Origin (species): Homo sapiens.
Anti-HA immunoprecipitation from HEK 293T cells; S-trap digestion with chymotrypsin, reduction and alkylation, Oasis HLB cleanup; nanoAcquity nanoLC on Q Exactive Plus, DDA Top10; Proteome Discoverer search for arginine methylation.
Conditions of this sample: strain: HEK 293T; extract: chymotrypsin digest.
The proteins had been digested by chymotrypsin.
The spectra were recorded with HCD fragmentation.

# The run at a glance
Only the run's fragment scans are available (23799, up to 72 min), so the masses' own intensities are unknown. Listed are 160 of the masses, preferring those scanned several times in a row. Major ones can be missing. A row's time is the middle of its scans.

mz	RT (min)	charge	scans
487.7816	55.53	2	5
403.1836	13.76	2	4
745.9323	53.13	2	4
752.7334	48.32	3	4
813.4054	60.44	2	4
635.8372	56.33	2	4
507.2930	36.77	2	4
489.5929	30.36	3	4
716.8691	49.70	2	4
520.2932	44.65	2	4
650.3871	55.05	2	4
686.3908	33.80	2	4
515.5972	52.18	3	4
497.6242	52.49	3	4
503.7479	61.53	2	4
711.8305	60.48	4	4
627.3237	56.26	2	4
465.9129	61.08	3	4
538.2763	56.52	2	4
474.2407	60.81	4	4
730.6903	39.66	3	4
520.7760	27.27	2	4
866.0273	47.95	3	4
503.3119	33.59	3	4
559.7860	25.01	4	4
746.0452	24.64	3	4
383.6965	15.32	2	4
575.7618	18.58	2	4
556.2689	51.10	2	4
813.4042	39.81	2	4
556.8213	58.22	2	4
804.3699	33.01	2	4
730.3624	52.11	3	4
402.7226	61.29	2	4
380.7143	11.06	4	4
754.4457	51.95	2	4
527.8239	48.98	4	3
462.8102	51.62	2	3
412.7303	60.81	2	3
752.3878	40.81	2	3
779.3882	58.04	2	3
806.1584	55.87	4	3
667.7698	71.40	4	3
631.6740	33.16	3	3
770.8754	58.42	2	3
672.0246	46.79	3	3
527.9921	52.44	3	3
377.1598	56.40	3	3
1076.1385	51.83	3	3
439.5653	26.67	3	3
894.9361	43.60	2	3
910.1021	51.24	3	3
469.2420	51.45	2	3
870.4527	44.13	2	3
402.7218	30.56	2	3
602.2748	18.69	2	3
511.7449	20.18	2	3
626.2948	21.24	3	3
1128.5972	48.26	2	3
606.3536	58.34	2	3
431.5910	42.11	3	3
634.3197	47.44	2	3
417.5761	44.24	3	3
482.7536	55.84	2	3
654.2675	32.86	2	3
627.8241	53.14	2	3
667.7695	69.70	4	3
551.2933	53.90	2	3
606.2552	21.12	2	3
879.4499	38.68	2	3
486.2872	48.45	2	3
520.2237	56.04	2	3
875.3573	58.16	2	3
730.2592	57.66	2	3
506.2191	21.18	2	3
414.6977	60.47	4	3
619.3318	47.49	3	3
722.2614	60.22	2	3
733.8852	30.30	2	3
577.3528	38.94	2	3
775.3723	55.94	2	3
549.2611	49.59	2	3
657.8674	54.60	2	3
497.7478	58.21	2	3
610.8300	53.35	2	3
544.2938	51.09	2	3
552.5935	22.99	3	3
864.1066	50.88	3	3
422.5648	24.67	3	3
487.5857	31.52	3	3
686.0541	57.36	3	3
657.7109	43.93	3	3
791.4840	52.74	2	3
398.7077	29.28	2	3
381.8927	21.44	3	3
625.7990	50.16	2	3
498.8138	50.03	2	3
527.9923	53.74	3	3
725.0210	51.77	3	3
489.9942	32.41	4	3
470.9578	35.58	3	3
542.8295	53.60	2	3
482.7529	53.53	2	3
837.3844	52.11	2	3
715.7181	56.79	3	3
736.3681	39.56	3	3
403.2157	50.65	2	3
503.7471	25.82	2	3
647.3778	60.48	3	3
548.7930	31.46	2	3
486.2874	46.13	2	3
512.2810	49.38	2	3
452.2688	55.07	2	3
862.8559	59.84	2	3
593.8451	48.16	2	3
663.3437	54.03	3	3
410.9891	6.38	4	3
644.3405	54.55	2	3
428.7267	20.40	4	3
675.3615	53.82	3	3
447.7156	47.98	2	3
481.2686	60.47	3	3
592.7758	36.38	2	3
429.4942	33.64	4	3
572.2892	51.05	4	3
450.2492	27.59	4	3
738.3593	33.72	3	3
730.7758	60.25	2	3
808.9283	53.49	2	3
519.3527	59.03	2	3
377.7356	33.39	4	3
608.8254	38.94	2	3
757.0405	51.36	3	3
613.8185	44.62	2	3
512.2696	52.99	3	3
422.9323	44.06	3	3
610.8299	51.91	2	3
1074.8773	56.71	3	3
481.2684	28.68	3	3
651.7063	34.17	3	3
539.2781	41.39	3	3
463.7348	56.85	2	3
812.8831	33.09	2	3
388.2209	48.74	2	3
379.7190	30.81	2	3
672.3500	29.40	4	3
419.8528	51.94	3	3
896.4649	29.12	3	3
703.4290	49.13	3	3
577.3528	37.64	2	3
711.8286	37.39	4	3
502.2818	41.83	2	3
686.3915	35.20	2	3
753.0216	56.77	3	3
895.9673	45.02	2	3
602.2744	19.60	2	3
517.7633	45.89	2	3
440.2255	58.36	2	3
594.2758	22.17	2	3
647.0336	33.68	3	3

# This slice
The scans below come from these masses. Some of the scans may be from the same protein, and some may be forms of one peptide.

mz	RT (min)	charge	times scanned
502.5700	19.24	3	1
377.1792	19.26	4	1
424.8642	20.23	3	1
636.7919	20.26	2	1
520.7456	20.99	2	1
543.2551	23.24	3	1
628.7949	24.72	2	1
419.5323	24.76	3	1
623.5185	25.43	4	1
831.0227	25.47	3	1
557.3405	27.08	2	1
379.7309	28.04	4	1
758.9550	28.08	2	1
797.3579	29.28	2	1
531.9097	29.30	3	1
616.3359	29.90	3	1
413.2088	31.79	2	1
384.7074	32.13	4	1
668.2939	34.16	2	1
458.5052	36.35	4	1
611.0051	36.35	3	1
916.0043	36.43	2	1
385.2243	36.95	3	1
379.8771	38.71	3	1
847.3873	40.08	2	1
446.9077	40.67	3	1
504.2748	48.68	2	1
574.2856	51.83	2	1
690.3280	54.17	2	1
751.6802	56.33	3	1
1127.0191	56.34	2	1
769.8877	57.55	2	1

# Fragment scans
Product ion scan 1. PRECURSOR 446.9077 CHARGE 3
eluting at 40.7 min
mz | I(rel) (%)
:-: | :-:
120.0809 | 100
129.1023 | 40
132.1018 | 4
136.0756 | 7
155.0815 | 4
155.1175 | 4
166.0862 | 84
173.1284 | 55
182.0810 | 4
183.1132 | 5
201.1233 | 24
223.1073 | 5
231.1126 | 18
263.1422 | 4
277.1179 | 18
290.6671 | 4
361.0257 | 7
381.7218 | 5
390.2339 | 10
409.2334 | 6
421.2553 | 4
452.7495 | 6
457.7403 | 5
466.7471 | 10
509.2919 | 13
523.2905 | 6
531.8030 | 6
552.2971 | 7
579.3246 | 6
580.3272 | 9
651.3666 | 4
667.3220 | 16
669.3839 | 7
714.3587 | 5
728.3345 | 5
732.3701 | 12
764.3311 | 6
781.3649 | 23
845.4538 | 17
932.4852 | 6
Peptide: SLKKC(cam)DISLQF, 99%
From: X-ray repair cross-complementing protein 5 (XRCC5, P13010)
Fragment assignments: Imm-F = 120.0809, y1 = 166.0862, a2 = 173.1284, b2-H2O = 183.1132, b2 = 201.1233, y2-NH3 = 277.1179, b8-H2O(2+) = 457.7403, b8(2+) = 466.7471, b9(2+) = 523.2905, b6-H2O = 714.3587, b6 = 732.3701, b7 = 845.4538, b8 = 932.4852

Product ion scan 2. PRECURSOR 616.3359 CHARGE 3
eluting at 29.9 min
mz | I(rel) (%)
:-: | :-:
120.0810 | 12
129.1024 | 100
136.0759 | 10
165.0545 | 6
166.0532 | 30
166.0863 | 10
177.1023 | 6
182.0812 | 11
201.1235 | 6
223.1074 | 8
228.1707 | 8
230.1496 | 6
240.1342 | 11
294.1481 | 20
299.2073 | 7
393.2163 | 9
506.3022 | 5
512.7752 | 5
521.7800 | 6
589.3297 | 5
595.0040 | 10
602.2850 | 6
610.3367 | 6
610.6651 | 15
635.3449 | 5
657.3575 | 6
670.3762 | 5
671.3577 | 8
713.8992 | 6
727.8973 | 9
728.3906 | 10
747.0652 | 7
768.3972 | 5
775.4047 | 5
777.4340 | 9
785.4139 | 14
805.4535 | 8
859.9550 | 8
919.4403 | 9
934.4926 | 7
Peptide: KGITEQQKEGLEIVKM(ox), 99%
From: X-ray repair cross-complementing protein 5 (XRCC5, P13010)
Fragment assignments: y1 = 166.0532, internal-VK = 228.1707, y2-CH4SO = 230.1496, y2 = 294.1481, b3 = 299.2073, y3 = 393.2163, y4 = 506.3022, b9-H2O(2+) = 512.7752, b9(2+) = 521.7800, p-CH4SO(3+) = 595.0040, p-H2O(3+) = 610.3367, p-NH3(3+) = 610.6651, y5 = 635.3449, b6 = 657.3575, b12(2+) = 671.3577, b13(2+) = 727.8973, b7-NH3 = 768.3972, b14(2+) = 777.4340, b7 = 785.4139, y7 = 805.4535, y15(2+) = 859.9550, y8 = 934.4926

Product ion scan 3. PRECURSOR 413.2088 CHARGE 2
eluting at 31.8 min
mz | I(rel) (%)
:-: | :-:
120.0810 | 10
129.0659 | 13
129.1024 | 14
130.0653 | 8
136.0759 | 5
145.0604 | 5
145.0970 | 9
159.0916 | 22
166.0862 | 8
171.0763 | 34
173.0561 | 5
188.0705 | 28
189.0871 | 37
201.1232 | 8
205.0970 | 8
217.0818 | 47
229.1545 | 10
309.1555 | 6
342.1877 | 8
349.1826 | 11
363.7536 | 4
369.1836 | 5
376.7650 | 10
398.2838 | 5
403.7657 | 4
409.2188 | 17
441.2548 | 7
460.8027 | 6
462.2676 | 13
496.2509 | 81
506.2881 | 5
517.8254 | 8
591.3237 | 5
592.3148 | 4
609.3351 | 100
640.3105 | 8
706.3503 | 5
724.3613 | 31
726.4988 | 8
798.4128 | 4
Peptide: TDLSSRF, 99%
From: X-ray repair cross-complementing protein 5 (XRCC5, P13010)
Fragment assignments: Imm-F = 120.0810, y1 = 166.0862, a2 = 189.0871, internal-LS = 201.1232, b2 = 217.0818, y3 = 409.2188, y4 = 496.2509, y5-H2O = 591.3237, y5 = 609.3351, y6-H2O = 706.3503, y6 = 724.3613

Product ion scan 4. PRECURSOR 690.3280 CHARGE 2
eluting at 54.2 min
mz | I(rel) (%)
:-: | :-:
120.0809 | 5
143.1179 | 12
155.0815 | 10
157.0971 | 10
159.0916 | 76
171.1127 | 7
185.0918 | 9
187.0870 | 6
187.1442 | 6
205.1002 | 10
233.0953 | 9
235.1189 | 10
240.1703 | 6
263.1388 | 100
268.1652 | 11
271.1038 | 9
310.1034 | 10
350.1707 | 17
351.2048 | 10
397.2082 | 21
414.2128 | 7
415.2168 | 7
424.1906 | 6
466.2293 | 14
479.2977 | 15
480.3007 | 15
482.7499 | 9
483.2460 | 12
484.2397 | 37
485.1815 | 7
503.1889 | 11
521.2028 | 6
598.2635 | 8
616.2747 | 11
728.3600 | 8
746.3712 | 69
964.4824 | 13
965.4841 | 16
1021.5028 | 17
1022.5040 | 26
Peptide: TMSNSIPGIESPF, 90%
From: X-ray repair cross-complementing protein 5 (XRCC5, P13010)
Fragment assignments: Imm-F = 120.0809, a2 = 205.1002, b2 = 233.0953, y2 = 263.1388, internal-IPG = 268.1652, y3 = 350.1707, internal-PGIE = 397.2082, internal-PGIES = 484.2397, b5-H2O = 503.1889, b5 = 521.2028, b6-H2O = 616.2747, y7-H2O = 728.3600, y7 = 746.3712

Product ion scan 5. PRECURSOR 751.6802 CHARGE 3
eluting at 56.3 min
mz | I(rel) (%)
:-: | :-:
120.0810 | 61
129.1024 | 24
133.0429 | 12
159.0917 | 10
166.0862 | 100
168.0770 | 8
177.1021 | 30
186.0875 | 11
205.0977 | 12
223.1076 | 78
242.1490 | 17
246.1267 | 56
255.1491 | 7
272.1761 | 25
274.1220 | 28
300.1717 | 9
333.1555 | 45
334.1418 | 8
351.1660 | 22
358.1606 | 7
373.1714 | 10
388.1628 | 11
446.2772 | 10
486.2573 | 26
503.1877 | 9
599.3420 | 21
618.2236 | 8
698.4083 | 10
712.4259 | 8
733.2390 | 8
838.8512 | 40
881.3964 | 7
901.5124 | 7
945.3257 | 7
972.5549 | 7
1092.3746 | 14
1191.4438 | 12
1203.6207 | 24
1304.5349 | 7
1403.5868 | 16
Peptide: C(cam)LNDDDETEVLKEDIIQGF, 99%
From: X-ray repair cross-complementing protein 5 (XRCC5, P13010)
Fragment assignments: Imm-F = 120.0810, a1 = 133.0429, y1 = 166.0862, internal-QG = 186.0875, y2 = 223.1076, internal-IQ = 242.1490, a2 = 246.1267, b2 = 274.1220, y3-H2O = 333.1555, y3-NH3 = 334.1418, y3 = 351.1660, internal-EDI = 358.1606, internal-KED = 373.1714, b3 = 388.1628, internal-LKED = 486.2573, b4 = 503.1877, b5 = 618.2236, b6 = 733.2390, b14(2+) = 838.8512, b8-H2O = 945.3257, b9 = 1092.3746, b10 = 1191.4438, b11 = 1304.5349
Likely interfering peptide: WLC(cam)AATGPSIKIW [z=2] - y1 = 205.0977, b2 = 300.1717, y3 = 446.2772, y8 = 901.5124, y9 = 972.5549, y11 = 1203.6207

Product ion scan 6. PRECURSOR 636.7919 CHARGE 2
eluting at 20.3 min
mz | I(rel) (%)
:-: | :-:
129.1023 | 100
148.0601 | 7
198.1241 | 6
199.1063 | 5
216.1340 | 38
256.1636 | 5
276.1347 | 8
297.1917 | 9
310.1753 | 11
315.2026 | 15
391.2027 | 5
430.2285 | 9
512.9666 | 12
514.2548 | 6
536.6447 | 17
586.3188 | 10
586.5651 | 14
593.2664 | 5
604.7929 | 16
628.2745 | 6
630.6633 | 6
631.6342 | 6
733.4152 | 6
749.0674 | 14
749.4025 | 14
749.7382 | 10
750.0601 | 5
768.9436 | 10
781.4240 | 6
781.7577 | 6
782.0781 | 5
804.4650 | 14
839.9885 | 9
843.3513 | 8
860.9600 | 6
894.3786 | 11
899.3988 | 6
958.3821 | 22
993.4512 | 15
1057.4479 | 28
Peptide: SKVDEEQM(ox)KY, 99%
From: X-ray repair cross-complementing protein 5 (XRCC5, P13010)
Fragment assignments: b2-H2O = 198.1241, b2-NH3 = 199.1063, b2 = 216.1340, b3-H2O = 297.1917, y2 = 310.1753, b3 = 315.2026, b4 = 430.2285, p-CH4SO(2+) = 604.7929, p-NH3(2+) = 628.2745, y6 = 843.3513, y7-CH4SO = 894.3786, y7 = 958.3821, y8-CH4SO = 993.4512, y8 = 1057.4479

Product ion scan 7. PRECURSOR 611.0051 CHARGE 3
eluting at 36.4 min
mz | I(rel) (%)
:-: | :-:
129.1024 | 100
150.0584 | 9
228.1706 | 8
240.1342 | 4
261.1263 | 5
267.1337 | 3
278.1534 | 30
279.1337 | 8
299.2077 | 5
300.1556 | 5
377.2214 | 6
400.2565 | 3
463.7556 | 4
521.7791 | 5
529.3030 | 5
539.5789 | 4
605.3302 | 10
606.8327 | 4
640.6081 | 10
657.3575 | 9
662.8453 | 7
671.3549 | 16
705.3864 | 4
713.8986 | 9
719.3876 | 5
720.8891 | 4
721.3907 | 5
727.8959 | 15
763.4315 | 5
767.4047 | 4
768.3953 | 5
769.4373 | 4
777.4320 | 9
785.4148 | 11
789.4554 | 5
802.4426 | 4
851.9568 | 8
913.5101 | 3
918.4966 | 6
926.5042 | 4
Relative to scan 2, this peptide measures about 15.99 Da lighter. Shared peaks include that scan's b3, b6, b7, b9(2+), b12(2+), b13(2+) and b14(2+). Shifted by that mass: scan 2's y1 to 150.0584, y2 to 278.1534, y3 to 377.2214, y7 to 789.4554, y8 to 918.4966.
Peptide: KGITEQQKEGLEIVKM, 99%
From: X-ray repair cross-complementing protein 5 (XRCC5, P13010)
Fragment assignments: y1 = 150.0584, internal-VK = 228.1706, y2-NH3 = 261.1263, y2 = 278.1534, b3 = 299.2077, internal-EGL = 300.1556, y3 = 377.2214, b4 = 400.2565, b9(2+) = 521.7791, b5 = 529.3030, p-NH3(3+) = 605.3302, b11(2+) = 606.8327, b6 = 657.3575, b12-NH3(2+) = 662.8453, b12(2+) = 671.3549, b13-NH3(2+) = 719.3876, b13(2+) = 727.8959, b7-H2O = 767.4047, b7-NH3 = 768.3953, b14(2+) = 777.4320, b7 = 785.4148, y7 = 789.4554, y15(2+) = 851.9568, b8 = 913.5101, y8 = 918.4966

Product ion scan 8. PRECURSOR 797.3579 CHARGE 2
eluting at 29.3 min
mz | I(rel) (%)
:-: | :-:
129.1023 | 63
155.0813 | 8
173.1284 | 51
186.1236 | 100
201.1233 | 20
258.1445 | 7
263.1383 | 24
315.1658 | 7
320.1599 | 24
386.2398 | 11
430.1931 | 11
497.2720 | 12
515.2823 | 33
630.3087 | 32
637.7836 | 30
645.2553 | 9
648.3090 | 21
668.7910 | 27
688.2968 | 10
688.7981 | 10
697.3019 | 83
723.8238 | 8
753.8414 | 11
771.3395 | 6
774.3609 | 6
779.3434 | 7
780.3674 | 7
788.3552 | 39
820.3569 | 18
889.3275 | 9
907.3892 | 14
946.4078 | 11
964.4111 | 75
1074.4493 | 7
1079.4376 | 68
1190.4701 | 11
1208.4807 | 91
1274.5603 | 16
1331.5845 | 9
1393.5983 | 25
Peptide: SLGKEDGSGDRGDGPF, 99%
From: X-ray repair cross-complementing protein 5 (XRCC5, P13010)
Fragment assignments: internal-GP = 155.0813, a2 = 173.1284, internal-GK = 186.1236, b2 = 201.1233, b3 = 258.1445, y2 = 263.1383, internal-GKE = 315.1658, y3 = 320.1599, b4 = 386.2398, internal-GKED = 430.1931, b5-H2O = 497.2720, b5 = 515.2823, b6 = 630.3087, b13(2+) = 637.7836, y6 = 648.3090, y13(2+) = 668.7910, y14-H2O(2+) = 688.2968, y14-H2O(2+) isotope = 688.7981, y14(2+) = 697.3019, y15(2+) = 753.8414, b8 = 774.3609, p-H2O(2+) = 788.3552, y8 = 820.3569, y9 = 907.3892, b10 = 946.4078, y10 = 964.4111, y11 = 1079.4376, y12-H2O = 1190.4701, y12 = 1208.4807, b13 = 1274.5603, b14 = 1331.5845, y14 = 1393.5983

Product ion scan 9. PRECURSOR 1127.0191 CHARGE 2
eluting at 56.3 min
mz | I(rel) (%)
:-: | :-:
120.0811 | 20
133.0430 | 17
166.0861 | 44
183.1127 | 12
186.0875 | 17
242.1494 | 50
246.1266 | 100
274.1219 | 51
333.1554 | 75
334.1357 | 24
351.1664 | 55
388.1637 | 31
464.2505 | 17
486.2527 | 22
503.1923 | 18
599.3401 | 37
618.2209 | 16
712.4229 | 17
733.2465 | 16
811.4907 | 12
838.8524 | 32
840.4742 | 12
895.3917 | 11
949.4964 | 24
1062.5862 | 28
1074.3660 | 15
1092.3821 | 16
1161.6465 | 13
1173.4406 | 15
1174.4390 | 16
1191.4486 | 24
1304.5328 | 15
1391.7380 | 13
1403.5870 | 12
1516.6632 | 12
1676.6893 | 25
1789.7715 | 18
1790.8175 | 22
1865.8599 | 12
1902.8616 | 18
The same neutral mass as scan 5, at another charge and at about the same time. Shared peaks include that scan's b5, b6, b9, b10, b11, b14(2+), y1 and y3.
Peptide: C(cam)LNDDDETEVLKEDIIQGF, 99%
From: X-ray repair cross-complementing protein 5 (XRCC5, P13010)
Fragment assignments: Imm-F = 120.0811, a1 = 133.0430, y1 = 166.0861, internal-QG = 186.0875, internal-IQ = 242.1494, a2 = 246.1266, b2 = 274.1219, y3-H2O = 333.1554, y3-NH3 = 334.1357, y3 = 351.1664, b3 = 388.1637, y4 = 464.2505, internal-LKED = 486.2527, b4 = 503.1923, b5 = 618.2209, b6 = 733.2465, b14(2+) = 838.8524, b15(2+) = 895.3917, y8 = 949.4964, y9 = 1062.5862, b9-H2O = 1074.3660, b9 = 1092.3821, y10 = 1161.6465, b10-H2O = 1173.4406, b10-H2O isotope = 1174.4390, b10 = 1191.4486, b11 = 1304.5328, y12 = 1391.7380, b14 = 1676.6893, b15 = 1789.7715, y16 = 1865.8599, b16 = 1902.8616

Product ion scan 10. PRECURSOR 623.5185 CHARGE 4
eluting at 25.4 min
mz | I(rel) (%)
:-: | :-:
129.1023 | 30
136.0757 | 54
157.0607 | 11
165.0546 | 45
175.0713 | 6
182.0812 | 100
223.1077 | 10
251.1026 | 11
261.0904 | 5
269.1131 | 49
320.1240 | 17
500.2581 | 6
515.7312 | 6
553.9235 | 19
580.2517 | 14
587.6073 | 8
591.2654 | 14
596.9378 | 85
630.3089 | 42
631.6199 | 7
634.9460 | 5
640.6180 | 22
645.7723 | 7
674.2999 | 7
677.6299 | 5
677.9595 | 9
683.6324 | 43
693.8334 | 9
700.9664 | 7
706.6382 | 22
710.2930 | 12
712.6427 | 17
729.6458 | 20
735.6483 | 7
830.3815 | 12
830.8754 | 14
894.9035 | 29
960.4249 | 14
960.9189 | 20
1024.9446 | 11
Peptide: KGLSEDTRSTSSHGTDEMESSSY, 90%
From: PHD finger protein 6 (PHF6, Q8IWS0)
Fragment assignments: Imm-Y = 136.0757, internal-SS-H2O = 157.0607, internal-SS = 175.0713, y1 = 182.0812, y2-H2O = 251.1026, internal-EM = 261.0904, y2 = 269.1131, b16(3+) = 553.9235, b17(3+) = 596.9378, b6 = 630.3089, b18(3+) = 640.6180, b19(3+) = 683.6324, b13(2+) = 693.8334, b20(3+) = 712.6427, b16(2+) = 830.3815, b17(2+) = 894.9035, b18(2+) = 960.4249, b18(2+) isotope = 960.9189, b19(2+) = 1024.9446

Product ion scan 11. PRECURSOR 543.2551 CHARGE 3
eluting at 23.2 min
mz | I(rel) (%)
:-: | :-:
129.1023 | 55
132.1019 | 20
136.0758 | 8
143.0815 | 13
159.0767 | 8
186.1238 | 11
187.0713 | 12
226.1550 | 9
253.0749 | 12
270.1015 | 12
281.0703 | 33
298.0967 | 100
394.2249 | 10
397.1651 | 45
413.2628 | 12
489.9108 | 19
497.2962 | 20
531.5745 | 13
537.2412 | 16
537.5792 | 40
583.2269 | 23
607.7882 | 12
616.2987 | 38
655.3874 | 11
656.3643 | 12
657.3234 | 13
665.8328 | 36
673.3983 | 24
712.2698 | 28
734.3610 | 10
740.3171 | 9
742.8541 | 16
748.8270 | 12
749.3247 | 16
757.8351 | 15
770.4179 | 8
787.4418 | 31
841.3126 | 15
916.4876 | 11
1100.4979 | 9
Peptide: C(cam)HVGEEENEARGKL, 99%
From: PHD finger protein 6 (PHF6, Q8IWS0)
Fragment assignments: y1 = 132.1019, internal-GE-CO = 159.0767, internal-GK = 186.1238, internal-GE = 187.0713, a2 = 270.1015, b2 = 298.0967, y7(2+) = 394.2249, b3 = 397.1651, internal-ARGK = 413.2628, y13(3+) = 489.9108, p-NH3(3+) = 537.5792, b5 = 583.2269, y11-NH3(2+) = 607.7882, y11(2+) = 616.2987, y6-H2O = 655.3874, y12-NH3(2+) = 657.3234, y12(2+) = 665.8328, y6 = 673.3983, b6 = 712.2698, y13(2+) = 734.3610, b13-NH3(2+) = 740.3171, b13(2+) = 748.8270, b13(2+) isotope = 749.3247, y7-NH3 = 770.4179, y7 = 787.4418, b7 = 841.3126, y8 = 916.4876

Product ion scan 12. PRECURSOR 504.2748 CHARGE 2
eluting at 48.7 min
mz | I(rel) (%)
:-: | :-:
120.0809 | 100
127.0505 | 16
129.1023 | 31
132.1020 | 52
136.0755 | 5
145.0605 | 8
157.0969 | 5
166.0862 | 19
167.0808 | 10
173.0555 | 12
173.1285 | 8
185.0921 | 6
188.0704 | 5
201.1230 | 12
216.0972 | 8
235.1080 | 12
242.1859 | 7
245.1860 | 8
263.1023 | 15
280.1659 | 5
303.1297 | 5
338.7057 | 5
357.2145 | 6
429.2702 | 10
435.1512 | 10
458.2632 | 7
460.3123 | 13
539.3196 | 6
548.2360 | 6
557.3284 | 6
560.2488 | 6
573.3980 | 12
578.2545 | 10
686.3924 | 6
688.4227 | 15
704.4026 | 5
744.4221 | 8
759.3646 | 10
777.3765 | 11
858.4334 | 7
Peptide: GDFDIKTVL, 99%
From: PHD finger protein 6 (PHF6, Q8IWS0)
Fragment assignments: Imm-F = 120.0809, y1 = 132.1020, a2 = 145.0605, b2 = 173.0555, internal-TV-CO = 173.1285, internal-TV = 201.1230, internal-DF-CO = 235.1080, internal-IK = 242.1859, internal-DF = 263.1023, internal-DIK = 357.2145, b4 = 435.1512, internal-DIKT = 458.2632, y4 = 460.3123, b5 = 548.2360, y5 = 573.3980, y6 = 688.4227, b7-H2O = 759.3646, b7 = 777.3765, b8-H2O = 858.4334

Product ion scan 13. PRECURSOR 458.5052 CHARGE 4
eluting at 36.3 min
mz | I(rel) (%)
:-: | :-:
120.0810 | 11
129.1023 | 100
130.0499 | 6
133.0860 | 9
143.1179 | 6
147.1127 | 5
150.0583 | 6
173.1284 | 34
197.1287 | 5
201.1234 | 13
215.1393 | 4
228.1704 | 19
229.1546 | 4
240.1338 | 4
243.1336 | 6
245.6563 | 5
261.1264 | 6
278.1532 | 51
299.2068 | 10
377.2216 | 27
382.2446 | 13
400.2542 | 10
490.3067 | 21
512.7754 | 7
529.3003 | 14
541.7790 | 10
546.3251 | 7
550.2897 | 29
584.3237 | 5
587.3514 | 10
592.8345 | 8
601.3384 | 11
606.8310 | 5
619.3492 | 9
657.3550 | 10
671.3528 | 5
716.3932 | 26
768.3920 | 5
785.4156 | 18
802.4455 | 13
Same neutral mass as scan 7, in a different charge state and at about the same time. The peaks in common include scan 7's b5, b6, b7, b11(2+), b12(2+), y1, y2 and y3.
Peptide: KGITEQQKEGLEIVKM, 99%
From: X-ray repair cross-complementing protein 5 (XRCC5, P13010)
Fragment assignments: y1 = 150.0583, internal-IT-H2O = 197.1287, internal-IT = 215.1393, internal-VK = 228.1704, internal-LE = 243.1336, y4(2+) = 245.6563, y2-NH3 = 261.1264, y2 = 278.1532, b3 = 299.2068, y3 = 377.2216, b4-H2O = 382.2446, b4 = 400.2542, y4 = 490.3067, b9-H2O(2+) = 512.7754, b5 = 529.3003, b10-NH3(2+) = 541.7790, b10(2+) = 550.2897, y5-H2O = 601.3384, b11(2+) = 606.8310, y5 = 619.3492, b6 = 657.3550, b12(2+) = 671.3528, b7-NH3 = 768.3920, b7 = 785.4156

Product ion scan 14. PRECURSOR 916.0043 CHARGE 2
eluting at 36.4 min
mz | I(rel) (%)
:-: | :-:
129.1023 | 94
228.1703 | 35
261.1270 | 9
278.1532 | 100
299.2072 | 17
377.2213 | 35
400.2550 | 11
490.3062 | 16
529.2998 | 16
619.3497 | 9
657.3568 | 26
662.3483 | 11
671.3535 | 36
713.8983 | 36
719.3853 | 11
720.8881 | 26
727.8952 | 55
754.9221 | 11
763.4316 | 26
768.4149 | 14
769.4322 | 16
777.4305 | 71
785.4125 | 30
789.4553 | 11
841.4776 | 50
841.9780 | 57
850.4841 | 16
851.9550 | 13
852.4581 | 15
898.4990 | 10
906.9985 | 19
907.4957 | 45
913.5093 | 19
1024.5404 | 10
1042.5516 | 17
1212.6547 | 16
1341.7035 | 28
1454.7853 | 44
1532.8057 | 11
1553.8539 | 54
Same neutral mass as scan 7, in a different charge state and at about the same time. The peaks in common include scan 7's b8, b12(2+), b13(2+), b14(2+), y2, y3, y7 and y15(2+).
Peptide: KGITEQQKEGLEIVKM, 99%
From: X-ray repair cross-complementing protein 5 (XRCC5, P13010)
Fragment assignments: internal-VK = 228.1703, y2-NH3 = 261.1270, y2 = 278.1532, b3 = 299.2072, y3 = 377.2213, b4 = 400.2550, y4 = 490.3062, b5 = 529.2998, y5 = 619.3497, b6 = 657.3568, b12-H2O(2+) = 662.3483, b12(2+) = 671.3535, b13-NH3(2+) = 719.3853, b13(2+) = 727.8952, b14(2+) = 777.4305, b7 = 785.4125, y7 = 789.4553, b15(2+) = 841.4776, b15(2+) isotope = 841.9780, y15(2+) = 851.9550, y15(2+) isotope = 852.4581, p-H2O(2+) = 906.9985, p-NH3(2+) = 907.4957, b8 = 913.5093, b9-H2O = 1024.5404, b9 = 1042.5516, b11 = 1212.6547, b12 = 1341.7035, b13 = 1454.7853, y13 = 1532.8057, b14 = 1553.8539

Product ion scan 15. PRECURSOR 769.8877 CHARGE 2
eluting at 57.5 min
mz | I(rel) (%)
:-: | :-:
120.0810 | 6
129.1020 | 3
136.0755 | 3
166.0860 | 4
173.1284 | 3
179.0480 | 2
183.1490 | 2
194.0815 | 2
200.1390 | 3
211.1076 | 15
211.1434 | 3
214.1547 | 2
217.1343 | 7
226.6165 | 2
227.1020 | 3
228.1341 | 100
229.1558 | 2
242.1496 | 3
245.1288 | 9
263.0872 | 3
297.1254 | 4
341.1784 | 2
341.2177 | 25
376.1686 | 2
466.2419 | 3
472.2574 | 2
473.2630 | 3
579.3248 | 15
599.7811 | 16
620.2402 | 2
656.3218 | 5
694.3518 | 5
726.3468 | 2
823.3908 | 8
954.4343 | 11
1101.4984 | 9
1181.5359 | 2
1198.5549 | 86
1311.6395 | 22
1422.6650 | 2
Peptide: VQLPFMEDLRQY, 99%
From: X-ray repair cross-complementing protein 5 (XRCC5, P13010)
Fragment assignments: Imm-F = 120.0810, Imm-Y = 136.0755, internal-LP-CO = 183.1490, a2 = 200.1390, b2-NH3 = 211.1076, internal-LP = 211.1434, internal-QL-CO = 214.1547, internal-PF-CO = 217.1343, b2 = 228.1341, internal-QL = 242.1496, internal-PF = 245.1288, b3 = 341.2177, internal-PFM = 376.1686, y3 = 466.2419, y4 = 579.3248, y9(2+) = 599.7811, internal-PFMED = 620.2402, y10(2+) = 656.3218, y5 = 694.3518, y6 = 823.3908, y7 = 954.4343, y8 = 1101.4984, y9-NH3 = 1181.5359, y9 = 1198.5549, y10 = 1311.6395, y11-NH3 = 1422.6650

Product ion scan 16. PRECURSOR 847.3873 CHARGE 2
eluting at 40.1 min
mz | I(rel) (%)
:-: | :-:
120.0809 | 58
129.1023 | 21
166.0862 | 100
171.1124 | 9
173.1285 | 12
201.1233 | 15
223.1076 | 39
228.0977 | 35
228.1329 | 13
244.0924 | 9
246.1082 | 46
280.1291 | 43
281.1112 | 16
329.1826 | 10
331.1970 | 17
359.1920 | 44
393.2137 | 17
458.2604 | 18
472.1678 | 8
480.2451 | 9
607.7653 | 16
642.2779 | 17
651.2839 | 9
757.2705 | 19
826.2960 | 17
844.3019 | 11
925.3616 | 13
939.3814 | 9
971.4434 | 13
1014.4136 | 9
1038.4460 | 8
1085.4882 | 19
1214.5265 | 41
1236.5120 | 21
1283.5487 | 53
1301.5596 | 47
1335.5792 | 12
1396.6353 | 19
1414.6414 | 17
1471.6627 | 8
Peptide: SSALVSSHSDNESLGGF, 99%
From: PHD finger protein 6 (PHF6, Q8IWS0)
Fragment assignments: Imm-F = 120.0809, y1 = 166.0862, internal-LG = 171.1124, internal-SL-CO = 173.1285, internal-SL = 201.1233, y2 = 223.1076, b3-H2O = 228.0977, internal-LGG = 228.1329, internal-NE = 244.0924, b3 = 246.1082, y3 = 280.1291, a4 = 331.1970, b4 = 359.1920, y4 = 393.2137, b5 = 458.2604, y5 = 480.2451, b12(2+) = 607.7653, b13-H2O(2+) = 642.2779, b13(2+) = 651.2839, b10 = 971.4434, b11 = 1085.4882, b12 = 1214.5265, y12 = 1236.5120, b13-H2O = 1283.5487, b13 = 1301.5596, y13 = 1335.5792, b14-H2O = 1396.6353, b14 = 1414.6414, b15 = 1471.6627

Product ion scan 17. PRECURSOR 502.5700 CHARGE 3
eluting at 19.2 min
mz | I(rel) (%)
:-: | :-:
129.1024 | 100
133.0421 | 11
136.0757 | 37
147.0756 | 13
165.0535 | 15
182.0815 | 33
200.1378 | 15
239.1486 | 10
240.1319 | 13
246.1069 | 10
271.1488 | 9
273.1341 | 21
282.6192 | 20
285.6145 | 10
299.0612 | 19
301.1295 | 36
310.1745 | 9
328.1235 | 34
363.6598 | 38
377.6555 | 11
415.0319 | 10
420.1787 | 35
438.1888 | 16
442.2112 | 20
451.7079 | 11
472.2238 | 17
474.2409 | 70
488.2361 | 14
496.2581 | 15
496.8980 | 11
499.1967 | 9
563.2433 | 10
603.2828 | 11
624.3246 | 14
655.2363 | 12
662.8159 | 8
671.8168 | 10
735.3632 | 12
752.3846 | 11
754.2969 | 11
Peptide: HYHC(cam)GVQDKAKY, 99%
From: PHD finger protein 6 (PHF6, Q8IWS0)
Fragment assignments: Imm-C(cam) = 133.0421, Imm-Y = 136.0757, y2-NH3(2+) = 147.0756, y1 = 182.0815, internal-KA = 200.1378, a2 = 273.1341, b2 = 301.1295, y2 = 310.1745, b5(2+) = 328.1235, b6(2+) = 377.6555, b3-H2O = 420.1787, b3 = 438.1888, p-NH3(3+) = 496.8980, b8(2+) = 499.1967, b9(2+) = 563.2433, y10(2+) = 603.2828, y5 = 624.3246, b5 = 655.2363, b11(2+) = 662.8159, y6-NH3 = 735.3632, y6 = 752.3846, b6 = 754.2969

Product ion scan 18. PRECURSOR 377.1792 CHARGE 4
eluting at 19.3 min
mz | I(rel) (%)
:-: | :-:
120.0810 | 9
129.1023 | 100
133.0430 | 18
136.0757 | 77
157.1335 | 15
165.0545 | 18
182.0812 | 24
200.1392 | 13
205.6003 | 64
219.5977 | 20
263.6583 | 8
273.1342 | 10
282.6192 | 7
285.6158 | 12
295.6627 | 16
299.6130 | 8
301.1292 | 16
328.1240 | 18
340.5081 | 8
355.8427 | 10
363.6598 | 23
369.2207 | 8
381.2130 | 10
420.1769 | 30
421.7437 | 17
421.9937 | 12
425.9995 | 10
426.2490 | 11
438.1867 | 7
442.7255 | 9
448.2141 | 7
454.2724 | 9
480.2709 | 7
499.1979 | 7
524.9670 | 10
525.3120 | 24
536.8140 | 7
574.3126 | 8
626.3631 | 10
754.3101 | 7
Same neutral mass as scan 17, in a different charge state and at about the same time. Recurring here: that scan's b2, b3, b5(2+), b6, b8(2+) and y1.
Peptide: HYHC(cam)GVQDKAKY, 99%
From: PHD finger protein 6 (PHF6, Q8IWS0)
Fragment assignments: Imm-C(cam) = 133.0430, Imm-Y = 136.0757, y1 = 182.0812, b3(2+) = 219.5977, a2 = 273.1342, b4(2+) = 299.6130, b2 = 301.1292, b5(2+) = 328.1240, y3 = 381.2130, b3-H2O = 420.1769, b3 = 438.1867, b8(2+) = 499.1979, b6 = 754.3101

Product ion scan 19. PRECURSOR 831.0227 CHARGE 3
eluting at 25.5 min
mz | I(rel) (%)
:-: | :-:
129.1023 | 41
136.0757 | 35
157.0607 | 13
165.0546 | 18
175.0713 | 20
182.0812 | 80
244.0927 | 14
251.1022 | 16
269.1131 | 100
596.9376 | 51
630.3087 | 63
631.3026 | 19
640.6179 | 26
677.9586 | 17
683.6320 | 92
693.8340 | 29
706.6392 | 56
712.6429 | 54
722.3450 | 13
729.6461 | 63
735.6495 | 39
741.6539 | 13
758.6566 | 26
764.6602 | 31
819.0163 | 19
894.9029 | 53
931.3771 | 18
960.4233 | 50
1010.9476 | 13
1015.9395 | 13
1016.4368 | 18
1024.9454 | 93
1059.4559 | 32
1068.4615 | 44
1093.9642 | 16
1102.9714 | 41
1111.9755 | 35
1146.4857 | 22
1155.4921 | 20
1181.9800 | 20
The same neutral mass as scan 10, in a different charge state and at about the same time. The peaks in common include scan 10's b6, b13(2+), b17(2+), b18(2+), b19(2+), y1 and y2.
Peptide: KGLSEDTRSTSSHGTDEMESSSY, 90%
From: PHD finger protein 6 (PHF6, Q8IWS0)
Fragment assignments: Imm-Y = 136.0757, internal-SS-H2O = 157.0607, internal-SS = 175.0713, y1 = 182.0812, y2-H2O = 251.1022, y2 = 269.1131, b6 = 630.3087, b13(2+) = 693.8340, b14(2+) = 722.3450, b17(2+) = 894.9029, y17(2+) = 931.3771, b18(2+) = 960.4233, b19-H2O(2+) = 1015.9395, b19-NH3(2+) = 1016.4368, b19(2+) = 1024.9454, b20-H2O(2+) = 1059.4559, b20(2+) = 1068.4615, b21-H2O(2+) = 1102.9714, b21(2+) = 1111.9755, b22-H2O(2+) = 1146.4857, b22(2+) = 1155.4921, y22(2+) = 1181.9800

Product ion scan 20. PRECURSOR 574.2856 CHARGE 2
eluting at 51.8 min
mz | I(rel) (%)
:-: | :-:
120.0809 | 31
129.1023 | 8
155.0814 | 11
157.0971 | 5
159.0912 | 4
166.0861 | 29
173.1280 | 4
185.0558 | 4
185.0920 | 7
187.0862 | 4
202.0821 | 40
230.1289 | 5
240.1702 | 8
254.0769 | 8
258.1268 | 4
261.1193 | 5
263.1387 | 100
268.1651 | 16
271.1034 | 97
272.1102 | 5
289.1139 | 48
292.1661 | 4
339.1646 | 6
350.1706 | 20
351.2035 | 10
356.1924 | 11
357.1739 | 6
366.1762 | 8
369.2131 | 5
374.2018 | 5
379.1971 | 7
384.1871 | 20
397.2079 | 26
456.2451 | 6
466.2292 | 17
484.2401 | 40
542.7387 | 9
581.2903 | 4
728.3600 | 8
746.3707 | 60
Compared with scan 4, this peptide measures about 232.08 Da lighter. Shared peaks include that scan's y2, y3 and y7. Shifted by that mass: that scan's b5 to 289.1139 (b3 here).
Peptide: SNSIPGIESPF, 99%
From: X-ray repair cross-complementing protein 5 (XRCC5, P13010)
Fragment assignments: Imm-F = 120.0809, internal-PG = 155.0814, internal-SP-CO = 157.0971, y1 = 166.0861, b2-NH3 = 185.0558, internal-SP = 185.0920, b2 = 202.0821, a3 = 261.1193, y2 = 263.1387, internal-IPG = 268.1651, b3-H2O = 271.1034, b3 = 289.1139, y3 = 350.1706, b4-H2O = 384.1871, internal-PGIE = 397.2079, internal-PGIES = 484.2401, internal-PGIESP = 581.2903, y7-H2O = 728.3600, y7 = 746.3707

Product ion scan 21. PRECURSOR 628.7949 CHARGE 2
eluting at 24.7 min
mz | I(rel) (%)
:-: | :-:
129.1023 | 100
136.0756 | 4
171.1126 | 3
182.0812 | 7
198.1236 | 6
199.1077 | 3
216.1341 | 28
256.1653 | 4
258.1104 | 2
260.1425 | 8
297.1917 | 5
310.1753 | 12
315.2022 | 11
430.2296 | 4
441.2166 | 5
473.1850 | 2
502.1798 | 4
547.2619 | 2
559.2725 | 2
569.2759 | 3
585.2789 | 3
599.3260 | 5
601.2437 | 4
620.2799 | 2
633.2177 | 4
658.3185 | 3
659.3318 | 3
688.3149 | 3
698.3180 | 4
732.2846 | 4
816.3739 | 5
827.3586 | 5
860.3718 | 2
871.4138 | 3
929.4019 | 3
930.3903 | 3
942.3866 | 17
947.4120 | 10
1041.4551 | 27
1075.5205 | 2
Against scan 6, the neutral mass is about 15.99 Da lighter. The peaks in common include scan 6's b2, b3, b4 and y2. Shifted by that mass: that scan's y6 to 827.3586, y7 to 942.3866, y8 to 1041.4551.
Peptide: SKVDEEQMKY, 99%
From: X-ray repair cross-complementing protein 5 (XRCC5, P13010)
Fragment assignments: Imm-Y = 136.0756, y1 = 182.0812, b2-H2O = 198.1236, b2-NH3 = 199.1077, b2 = 216.1341, internal-EQ = 258.1104, internal-MK = 260.1425, b3-H2O = 297.1917, y2 = 310.1753, b3 = 315.2022, b4 = 430.2296, y3 = 441.2166, internal-VDEE = 473.1850, internal-DEEQ = 502.1798, b5 = 559.2725, y4 = 569.2759, y9(2+) = 585.2789, p-NH3(2+) = 620.2799, b6 = 688.3149, y5 = 698.3180, b7 = 816.3739, y6 = 827.3586, b8-H2O = 929.4019, b8-NH3 = 930.3903, y7 = 942.3866, b8 = 947.4120, y8 = 1041.4551

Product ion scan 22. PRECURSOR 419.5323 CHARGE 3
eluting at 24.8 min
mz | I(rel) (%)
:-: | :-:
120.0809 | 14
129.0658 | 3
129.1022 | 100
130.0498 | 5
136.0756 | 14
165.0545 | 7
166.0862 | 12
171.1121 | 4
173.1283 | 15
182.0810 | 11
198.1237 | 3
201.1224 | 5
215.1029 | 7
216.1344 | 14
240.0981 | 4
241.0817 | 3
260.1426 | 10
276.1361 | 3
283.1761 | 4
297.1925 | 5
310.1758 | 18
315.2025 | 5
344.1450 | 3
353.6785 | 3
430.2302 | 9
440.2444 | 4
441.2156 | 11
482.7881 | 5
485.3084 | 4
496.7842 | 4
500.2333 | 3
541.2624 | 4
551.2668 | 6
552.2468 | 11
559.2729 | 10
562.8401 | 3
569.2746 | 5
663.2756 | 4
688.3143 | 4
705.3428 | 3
The same neutral mass as scan 21, in a different charge state and at about the same time. Shared peaks include scan 21's b3, b4, b5, b6, y1, y2, y3 and y4.
Peptide: SKVDEEQMKY, 99%
From: X-ray repair cross-complementing protein 5 (XRCC5, P13010)
Fragment assignments: Imm-Y = 136.0756, y1 = 182.0810, b2-H2O = 198.1237, b2 = 216.1344, b3-H2O = 297.1925, y2 = 310.1758, b3 = 315.2025, internal-VDE = 344.1450, b4 = 430.2302, y3 = 441.2156, b5-H2O = 541.2624, y4-H2O = 551.2668, y4-NH3 = 552.2468, b5 = 559.2729, y4 = 569.2746, b6 = 688.3143

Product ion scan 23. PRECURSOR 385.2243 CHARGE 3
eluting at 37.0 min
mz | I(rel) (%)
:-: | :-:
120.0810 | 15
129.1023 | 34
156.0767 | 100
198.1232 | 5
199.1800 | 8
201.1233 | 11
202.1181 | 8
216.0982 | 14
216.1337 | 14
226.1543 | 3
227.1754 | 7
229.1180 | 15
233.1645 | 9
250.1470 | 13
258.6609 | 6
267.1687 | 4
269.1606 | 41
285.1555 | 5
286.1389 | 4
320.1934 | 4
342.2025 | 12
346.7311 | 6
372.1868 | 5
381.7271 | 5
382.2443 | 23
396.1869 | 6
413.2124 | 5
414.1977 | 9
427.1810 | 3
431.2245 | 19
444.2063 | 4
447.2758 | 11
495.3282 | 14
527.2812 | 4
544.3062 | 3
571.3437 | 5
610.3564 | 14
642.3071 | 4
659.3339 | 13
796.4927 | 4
Peptide: SKSQLDIIIH, 98%
From: X-ray repair cross-complementing protein 5 (XRCC5, P13010)
Fragment assignments: y1 = 156.0767, b2-H2O = 198.1232, internal-II-CO = 199.1800, internal-LD-CO = 201.1233, internal-SQ = 216.0982, b2 = 216.1337, internal-II = 227.1754, internal-LD = 229.1180, y2 = 269.1606, b3-H2O = 285.1555, b3-NH3 = 286.1389, internal-LDI = 342.2025, y3 = 382.2443, b4-H2O = 413.2124, b4-NH3 = 414.1977, b4 = 431.2245, internal-SQLD = 444.2063, y4 = 495.3282, b5-NH3 = 527.2812, b5 = 544.3062, y5 = 610.3564, b6-NH3 = 642.3071, b6 = 659.3339

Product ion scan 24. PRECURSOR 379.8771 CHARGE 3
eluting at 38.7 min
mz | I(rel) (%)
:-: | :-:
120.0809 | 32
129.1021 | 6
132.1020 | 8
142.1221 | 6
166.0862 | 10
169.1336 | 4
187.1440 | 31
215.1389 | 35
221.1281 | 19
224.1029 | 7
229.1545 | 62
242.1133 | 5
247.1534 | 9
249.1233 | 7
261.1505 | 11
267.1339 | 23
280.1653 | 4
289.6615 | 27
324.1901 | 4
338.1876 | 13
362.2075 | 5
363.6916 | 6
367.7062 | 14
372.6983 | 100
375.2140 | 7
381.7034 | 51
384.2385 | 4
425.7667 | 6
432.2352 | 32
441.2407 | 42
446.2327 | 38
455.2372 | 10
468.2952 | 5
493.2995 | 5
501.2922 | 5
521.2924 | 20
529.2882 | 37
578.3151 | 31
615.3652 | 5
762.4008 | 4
Peptide: RLGGHGPSFPL, 99%
From: X-ray repair cross-complementing protein 5 (XRCC5, P13010)
Fragment assignments: Imm-F = 120.0809, y1 = 132.1020, internal-GPS-H2O = 224.1029, y2 = 229.1545, internal-GPS = 242.1133, b5(2+) = 261.1505, b6(2+) = 289.6615, b7(2+) = 338.1876, b8-H2O(2+) = 372.6983, b8(2+) = 381.7034, b4 = 384.2385, b9-H2O(2+) = 446.2327, b9(2+) = 455.2372, a5 = 493.2995, b5 = 521.2924, b6 = 578.3151, b8 = 762.4008

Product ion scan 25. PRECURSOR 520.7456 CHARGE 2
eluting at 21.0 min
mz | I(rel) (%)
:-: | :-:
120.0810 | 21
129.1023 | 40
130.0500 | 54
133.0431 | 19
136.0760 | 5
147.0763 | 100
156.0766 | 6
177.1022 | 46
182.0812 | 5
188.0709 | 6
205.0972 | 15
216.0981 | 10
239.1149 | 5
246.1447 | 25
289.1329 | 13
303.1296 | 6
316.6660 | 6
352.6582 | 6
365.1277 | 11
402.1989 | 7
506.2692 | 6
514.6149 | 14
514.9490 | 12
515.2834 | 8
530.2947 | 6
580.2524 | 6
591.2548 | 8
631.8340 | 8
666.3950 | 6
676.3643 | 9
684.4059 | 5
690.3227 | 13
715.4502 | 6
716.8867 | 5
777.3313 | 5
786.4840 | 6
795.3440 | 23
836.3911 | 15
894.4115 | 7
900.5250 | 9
Peptide: GFC(cam)KSSQVQ, 99%
From: X-ray repair cross-complementing protein 5 (XRCC5, P13010)
Fragment assignments: Imm-F = 120.0810, y1-NH3 = 130.0500, Imm-C(cam) = 133.0431, y1 = 147.0763, a2 = 177.1022, b2 = 205.0972, internal-SQ = 216.0981, y2 = 246.1447, internal-C(cam)K = 289.1329, internal-SSQ = 303.1296, b3 = 365.1277, internal-SSQV = 402.1989, b5 = 580.2524, y6 = 676.3643, b7-H2O = 777.3313, b7 = 795.3440, y7 = 836.3911, b8 = 894.4115

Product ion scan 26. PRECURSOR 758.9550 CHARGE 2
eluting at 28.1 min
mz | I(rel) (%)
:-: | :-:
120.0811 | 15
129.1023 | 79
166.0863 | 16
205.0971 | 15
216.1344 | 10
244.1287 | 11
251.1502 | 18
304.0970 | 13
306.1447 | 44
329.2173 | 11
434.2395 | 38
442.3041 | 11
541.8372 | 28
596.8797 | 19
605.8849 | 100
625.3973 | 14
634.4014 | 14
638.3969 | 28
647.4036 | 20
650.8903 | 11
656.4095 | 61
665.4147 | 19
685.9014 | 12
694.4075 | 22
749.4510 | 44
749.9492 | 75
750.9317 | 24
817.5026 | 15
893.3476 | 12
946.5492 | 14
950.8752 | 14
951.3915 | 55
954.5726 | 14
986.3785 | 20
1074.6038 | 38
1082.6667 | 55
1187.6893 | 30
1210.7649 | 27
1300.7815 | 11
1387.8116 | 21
Peptide: KSILQERVKKTW at M+1, 99%
From: X-ray repair cross-complementing protein 5 (XRCC5, P13010)
Fragment assignments: y1 = 205.0971, b2 = 216.1344, y2 = 306.1447, b3 = 329.2173, y3 = 434.2395, b4 = 442.3041, b9(2+) = 541.8372, b10-H2O(2+) = 596.8797, b10(2+) = 605.8849, b11-H2O(2+) = 647.4036, y10(2+) = 650.8903, b11(2+) = 656.4095, y11(2+) = 694.4075, p-H2O(2+) = 749.4510, p-H2O(2+) isotope = 749.9492, y6 = 817.5026, y7 = 946.5492, b8 = 954.5726, y8 = 1074.6038, b9 = 1082.6667, y9 = 1187.6893, b10 = 1210.7649, y10 = 1300.7815, y11 = 1387.8116

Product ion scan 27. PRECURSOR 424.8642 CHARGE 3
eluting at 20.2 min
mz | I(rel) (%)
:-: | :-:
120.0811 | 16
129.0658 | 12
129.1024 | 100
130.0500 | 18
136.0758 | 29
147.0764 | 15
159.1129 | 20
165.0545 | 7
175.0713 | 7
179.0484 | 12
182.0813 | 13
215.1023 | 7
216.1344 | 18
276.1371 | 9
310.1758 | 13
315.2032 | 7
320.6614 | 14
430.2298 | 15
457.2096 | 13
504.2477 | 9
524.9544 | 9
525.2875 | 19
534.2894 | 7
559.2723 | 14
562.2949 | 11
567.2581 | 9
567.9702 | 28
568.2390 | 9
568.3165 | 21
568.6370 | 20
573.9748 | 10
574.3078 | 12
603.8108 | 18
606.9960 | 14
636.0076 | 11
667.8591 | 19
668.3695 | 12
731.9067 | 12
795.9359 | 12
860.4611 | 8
Same neutral mass as scan 6, in a different charge state and at about the same time. The peaks in common include scan 6's b2, b3, b4 and y2.
Peptide: SKVDEEQM(ox)KY, 99%
From: X-ray repair cross-complementing protein 5 (XRCC5, P13010)
Fragment assignments: Imm-Y = 136.0758, y2-NH3(2+) = 147.0764, y1 = 182.0813, b2 = 216.1344, y2 = 310.1758, b3 = 315.2032, b4 = 430.2298, y3 = 457.2096, b5 = 559.2723, y4-H2O = 567.2581, y4-NH3 = 568.2390

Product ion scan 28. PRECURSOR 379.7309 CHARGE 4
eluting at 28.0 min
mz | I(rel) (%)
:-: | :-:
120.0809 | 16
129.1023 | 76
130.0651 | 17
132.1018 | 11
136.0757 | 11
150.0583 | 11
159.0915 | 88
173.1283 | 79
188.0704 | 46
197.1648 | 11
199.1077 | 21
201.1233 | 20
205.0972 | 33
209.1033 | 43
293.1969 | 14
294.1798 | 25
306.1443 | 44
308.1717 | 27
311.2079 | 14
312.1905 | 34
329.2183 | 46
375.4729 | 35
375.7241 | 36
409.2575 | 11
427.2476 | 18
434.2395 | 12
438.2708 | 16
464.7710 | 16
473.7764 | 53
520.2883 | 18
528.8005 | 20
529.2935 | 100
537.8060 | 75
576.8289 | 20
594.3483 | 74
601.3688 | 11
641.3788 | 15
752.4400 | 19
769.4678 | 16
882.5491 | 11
Peptide: KSILQERVKKTW, 99%
From: X-ray repair cross-complementing protein 5 (XRCC5, P13010)
Fragment assignments: Imm-W = 159.0915, internal-SI-CO = 173.1283, b2-NH3 = 199.1077, internal-SI = 201.1233, y1 = 205.0972, y2 = 306.1443, b3-H2O = 311.2079, b3-NH3 = 312.1905, b3 = 329.2183, p-NH3(4+) = 375.4729, p-NH3(4+) isotope = 375.7241, y6(2+) = 409.2575, y3 = 434.2395, y7-H2O(2+) = 464.7710, y7(2+) = 473.7764, y8-H2O(2+) = 528.8005, y8-NH3(2+) = 529.2935, y8(2+) = 537.8060, y9(2+) = 594.3483

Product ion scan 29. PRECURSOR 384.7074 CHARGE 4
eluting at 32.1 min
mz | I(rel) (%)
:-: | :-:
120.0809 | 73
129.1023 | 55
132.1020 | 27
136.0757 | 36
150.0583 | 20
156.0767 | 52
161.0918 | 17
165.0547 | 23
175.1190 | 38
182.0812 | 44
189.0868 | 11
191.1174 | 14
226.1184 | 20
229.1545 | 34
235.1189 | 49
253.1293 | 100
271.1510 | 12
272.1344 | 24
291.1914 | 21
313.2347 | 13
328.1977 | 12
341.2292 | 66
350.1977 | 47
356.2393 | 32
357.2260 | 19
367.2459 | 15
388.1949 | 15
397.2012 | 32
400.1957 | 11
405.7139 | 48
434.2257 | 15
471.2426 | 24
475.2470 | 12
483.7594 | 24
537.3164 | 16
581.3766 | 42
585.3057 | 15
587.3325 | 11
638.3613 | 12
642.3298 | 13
Peptide: DKRANPQVGVAFPH, 99%
From: X-ray repair cross-complementing protein 5 (XRCC5, P13010)
Fragment assignments: Imm-F = 120.0809, y1 = 156.0767, b2-H2O = 226.1184, y2-H2O = 235.1189, y2 = 253.1293, internal-KRA = 356.2393, b7-NH3(2+) = 397.2012, y3 = 400.1957, b7(2+) = 405.7139, b9-NH3(2+) = 475.2470, b9(2+) = 483.7594, b5 = 585.3057

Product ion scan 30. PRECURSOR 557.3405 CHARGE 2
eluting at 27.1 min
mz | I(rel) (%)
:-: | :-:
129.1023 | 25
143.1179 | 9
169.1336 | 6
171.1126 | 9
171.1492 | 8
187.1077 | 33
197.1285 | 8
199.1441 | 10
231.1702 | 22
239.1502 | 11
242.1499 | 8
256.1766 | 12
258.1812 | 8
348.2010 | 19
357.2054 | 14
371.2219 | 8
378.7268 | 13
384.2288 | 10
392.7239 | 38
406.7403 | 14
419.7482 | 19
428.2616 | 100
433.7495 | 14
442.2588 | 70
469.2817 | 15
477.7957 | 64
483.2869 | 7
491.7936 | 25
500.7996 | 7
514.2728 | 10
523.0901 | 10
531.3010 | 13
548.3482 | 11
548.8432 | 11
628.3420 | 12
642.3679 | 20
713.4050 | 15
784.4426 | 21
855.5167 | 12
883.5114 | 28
Peptide: VRSGNKAAVVL, 99%
From: X-ray repair cross-complementing protein 5 (XRCC5, P13010)
Fragment assignments: internal-AV-CO = 143.1179, internal-AV = 171.1126, internal-VV-CO = 171.1492, internal-VV = 199.1441, y2 = 231.1702, b2-NH3 = 239.1502, internal-AAV = 242.1499, b2 = 256.1766, b7-H2O(2+) = 348.2010, b7(2+) = 357.2054, b8(2+) = 392.7239, b9-NH3(2+) = 433.7495, b9(2+) = 442.2588, b10(2+) = 491.7936, b5 = 514.2728, b6 = 642.3679, b7 = 713.4050, b8 = 784.4426, a9 = 855.5167, b9 = 883.5114

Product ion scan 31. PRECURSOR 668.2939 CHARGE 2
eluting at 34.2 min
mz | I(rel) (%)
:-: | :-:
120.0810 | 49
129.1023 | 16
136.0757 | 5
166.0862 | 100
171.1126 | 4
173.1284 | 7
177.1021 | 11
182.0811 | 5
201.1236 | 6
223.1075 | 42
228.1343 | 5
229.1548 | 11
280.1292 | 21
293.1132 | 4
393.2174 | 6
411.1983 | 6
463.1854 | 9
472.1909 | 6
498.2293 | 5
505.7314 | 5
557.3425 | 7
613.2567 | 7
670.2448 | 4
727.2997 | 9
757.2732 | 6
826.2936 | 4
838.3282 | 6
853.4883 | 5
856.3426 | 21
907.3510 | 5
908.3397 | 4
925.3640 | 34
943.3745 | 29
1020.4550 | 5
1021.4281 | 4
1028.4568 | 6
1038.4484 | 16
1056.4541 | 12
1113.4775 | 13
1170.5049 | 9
Relative to scan 16, the neutral mass is about 358.19 Da lighter. The peaks in common include scan 16's y1, y2, y3 and y4. Moved by the same mass, divided by the ion's charge: scan 16's b10 to 613.2567 (b6 here), b11 to 727.2997 (b7 here), b12 to 856.3426 (b8 here), b13 to 943.3745 (b9 here), b13(2+) to 472.1909 (b9(2+) here).
Peptide: VSSHSDNESLGGF, 99%
From: PHD finger protein 6 (PHF6, Q8IWS0)
Fragment assignments: Imm-F = 120.0810, y1 = 166.0862, internal-LG = 171.1126, internal-SL-CO = 173.1284, internal-SL = 201.1236, y2 = 223.1075, internal-LGG = 228.1343, y3 = 280.1292, y4 = 393.2174, b4 = 411.1983, b9-H2O(2+) = 463.1854, b9(2+) = 472.1909, b5 = 498.2293, b6 = 613.2567, b7 = 727.2997, b8-H2O = 838.3282, b8 = 856.3426, b9-H2O = 925.3640, b9 = 943.3745, a10 = 1028.4568, b10-H2O = 1038.4484, b10 = 1056.4541, b11 = 1113.4775, b12 = 1170.5049

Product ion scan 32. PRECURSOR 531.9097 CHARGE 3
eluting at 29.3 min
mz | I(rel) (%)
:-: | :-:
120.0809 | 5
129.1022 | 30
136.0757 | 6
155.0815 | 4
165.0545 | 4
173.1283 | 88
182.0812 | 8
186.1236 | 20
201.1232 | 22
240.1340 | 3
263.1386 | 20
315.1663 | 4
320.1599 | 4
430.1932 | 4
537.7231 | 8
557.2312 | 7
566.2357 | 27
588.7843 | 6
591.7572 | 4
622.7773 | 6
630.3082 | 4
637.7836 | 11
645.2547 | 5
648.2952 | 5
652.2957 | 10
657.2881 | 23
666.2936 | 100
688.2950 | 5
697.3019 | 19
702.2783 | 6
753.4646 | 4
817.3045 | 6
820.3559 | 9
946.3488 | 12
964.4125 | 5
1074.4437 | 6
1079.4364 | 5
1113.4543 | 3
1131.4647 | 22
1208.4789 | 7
The same neutral mass as scan 8, in a different charge state and at about the same time. Shared peaks include scan 8's b13(2+), y2, y3, y8, y10, y11, y12 and y14(2+).
Peptide: SLGKEDGSGDRGDGPF, 90%
From: X-ray repair cross-complementing protein 5 (XRCC5, P13010)
Fragment assignments: Imm-F = 120.0809, internal-GP = 155.0815, a2 = 173.1283, internal-GK = 186.1236, b2 = 201.1232, b3-H2O = 240.1340, y2 = 263.1386, internal-GKE = 315.1663, y3 = 320.1599, internal-GKED = 430.1932, b6 = 630.3082, b13(2+) = 637.7836, b14-H2O(2+) = 657.2881, b14(2+) = 666.2936, y14-H2O(2+) = 688.2950, y14(2+) = 697.3019, y8 = 820.3559, y10 = 964.4125, y11 = 1079.4364, y12 = 1208.4789

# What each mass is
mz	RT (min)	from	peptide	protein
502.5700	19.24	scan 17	HYHC(cam)GVQDKAKY	PHF6
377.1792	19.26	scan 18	HYHC(cam)GVQDKAKY	PHF6
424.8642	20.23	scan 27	SKVDEEQM(ox)KY	XRCC5
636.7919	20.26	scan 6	SKVDEEQM(ox)KY	XRCC5
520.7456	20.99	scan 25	GFC(cam)KSSQVQ	XRCC5
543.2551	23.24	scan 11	C(cam)HVGEEENEARGKL	PHF6
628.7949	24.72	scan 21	SKVDEEQMKY	XRCC5
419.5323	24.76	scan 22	SKVDEEQMKY	XRCC5
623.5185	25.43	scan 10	KGLSEDTRSTSSHGTDEMESSSY	PHF6
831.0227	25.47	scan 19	KGLSEDTRSTSSHGTDEMESSSY	PHF6
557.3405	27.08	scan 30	VRSGNKAAVVL	XRCC5
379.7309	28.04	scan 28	KSILQERVKKTW	XRCC5
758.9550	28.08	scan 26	KSILQERVKKTW at M+1	XRCC5
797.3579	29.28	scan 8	SLGKEDGSGDRGDGPF	XRCC5
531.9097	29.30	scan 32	SLGKEDGSGDRGDGPF	XRCC5
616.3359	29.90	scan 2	KGITEQQKEGLEIVKM(ox)	XRCC5
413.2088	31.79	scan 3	TDLSSRF	XRCC5
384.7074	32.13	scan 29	DKRANPQVGVAFPH	XRCC5
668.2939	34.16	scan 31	VSSHSDNESLGGF	PHF6
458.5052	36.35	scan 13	KGITEQQKEGLEIVKM	XRCC5
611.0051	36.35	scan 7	KGITEQQKEGLEIVKM	XRCC5
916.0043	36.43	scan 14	KGITEQQKEGLEIVKM	XRCC5
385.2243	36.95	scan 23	SKSQLDIIIH	XRCC5
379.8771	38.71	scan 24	RLGGHGPSFPL	XRCC5
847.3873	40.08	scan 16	SSALVSSHSDNESLGGF	PHF6
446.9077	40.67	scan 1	SLKKC(cam)DISLQF	XRCC5
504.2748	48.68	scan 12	GDFDIKTVL	PHF6
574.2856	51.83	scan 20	SNSIPGIESPF	XRCC5
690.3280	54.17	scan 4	TMSNSIPGIESPF	XRCC5
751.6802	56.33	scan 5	C(cam)LNDDDETEVLKEDIIQGF	XRCC5
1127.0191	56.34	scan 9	C(cam)LNDDDETEVLKEDIIQGF	XRCC5
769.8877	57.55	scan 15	VQLPFMEDLRQY	XRCC5

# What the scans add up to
- Scans 1, 2, 3, 4, 5, 6, 7, 8, 9, 13, 14, 15, 20, 21, 22, 23, 24, 25, 26, 27, 28, 29, 30 and 32: 15 peptides of X-ray repair cross-complementing protein 5 (XRCC5, P13010). These scans cover residues 2-12, 19-31, 136-163, 168-210, 265-276, 296-314, 324-333, 344-352, 398-411 and 422-433 of its 732 residues.
- Scans 10, 11, 12, 16, 17, 18, 19 and 31: 6 peptides of PHD finger protein 6 (PHF6, Q8IWS0). These scans cover residues 49-65, 173-195, 215-228, 261-269 and 302-313 of its 365 residues.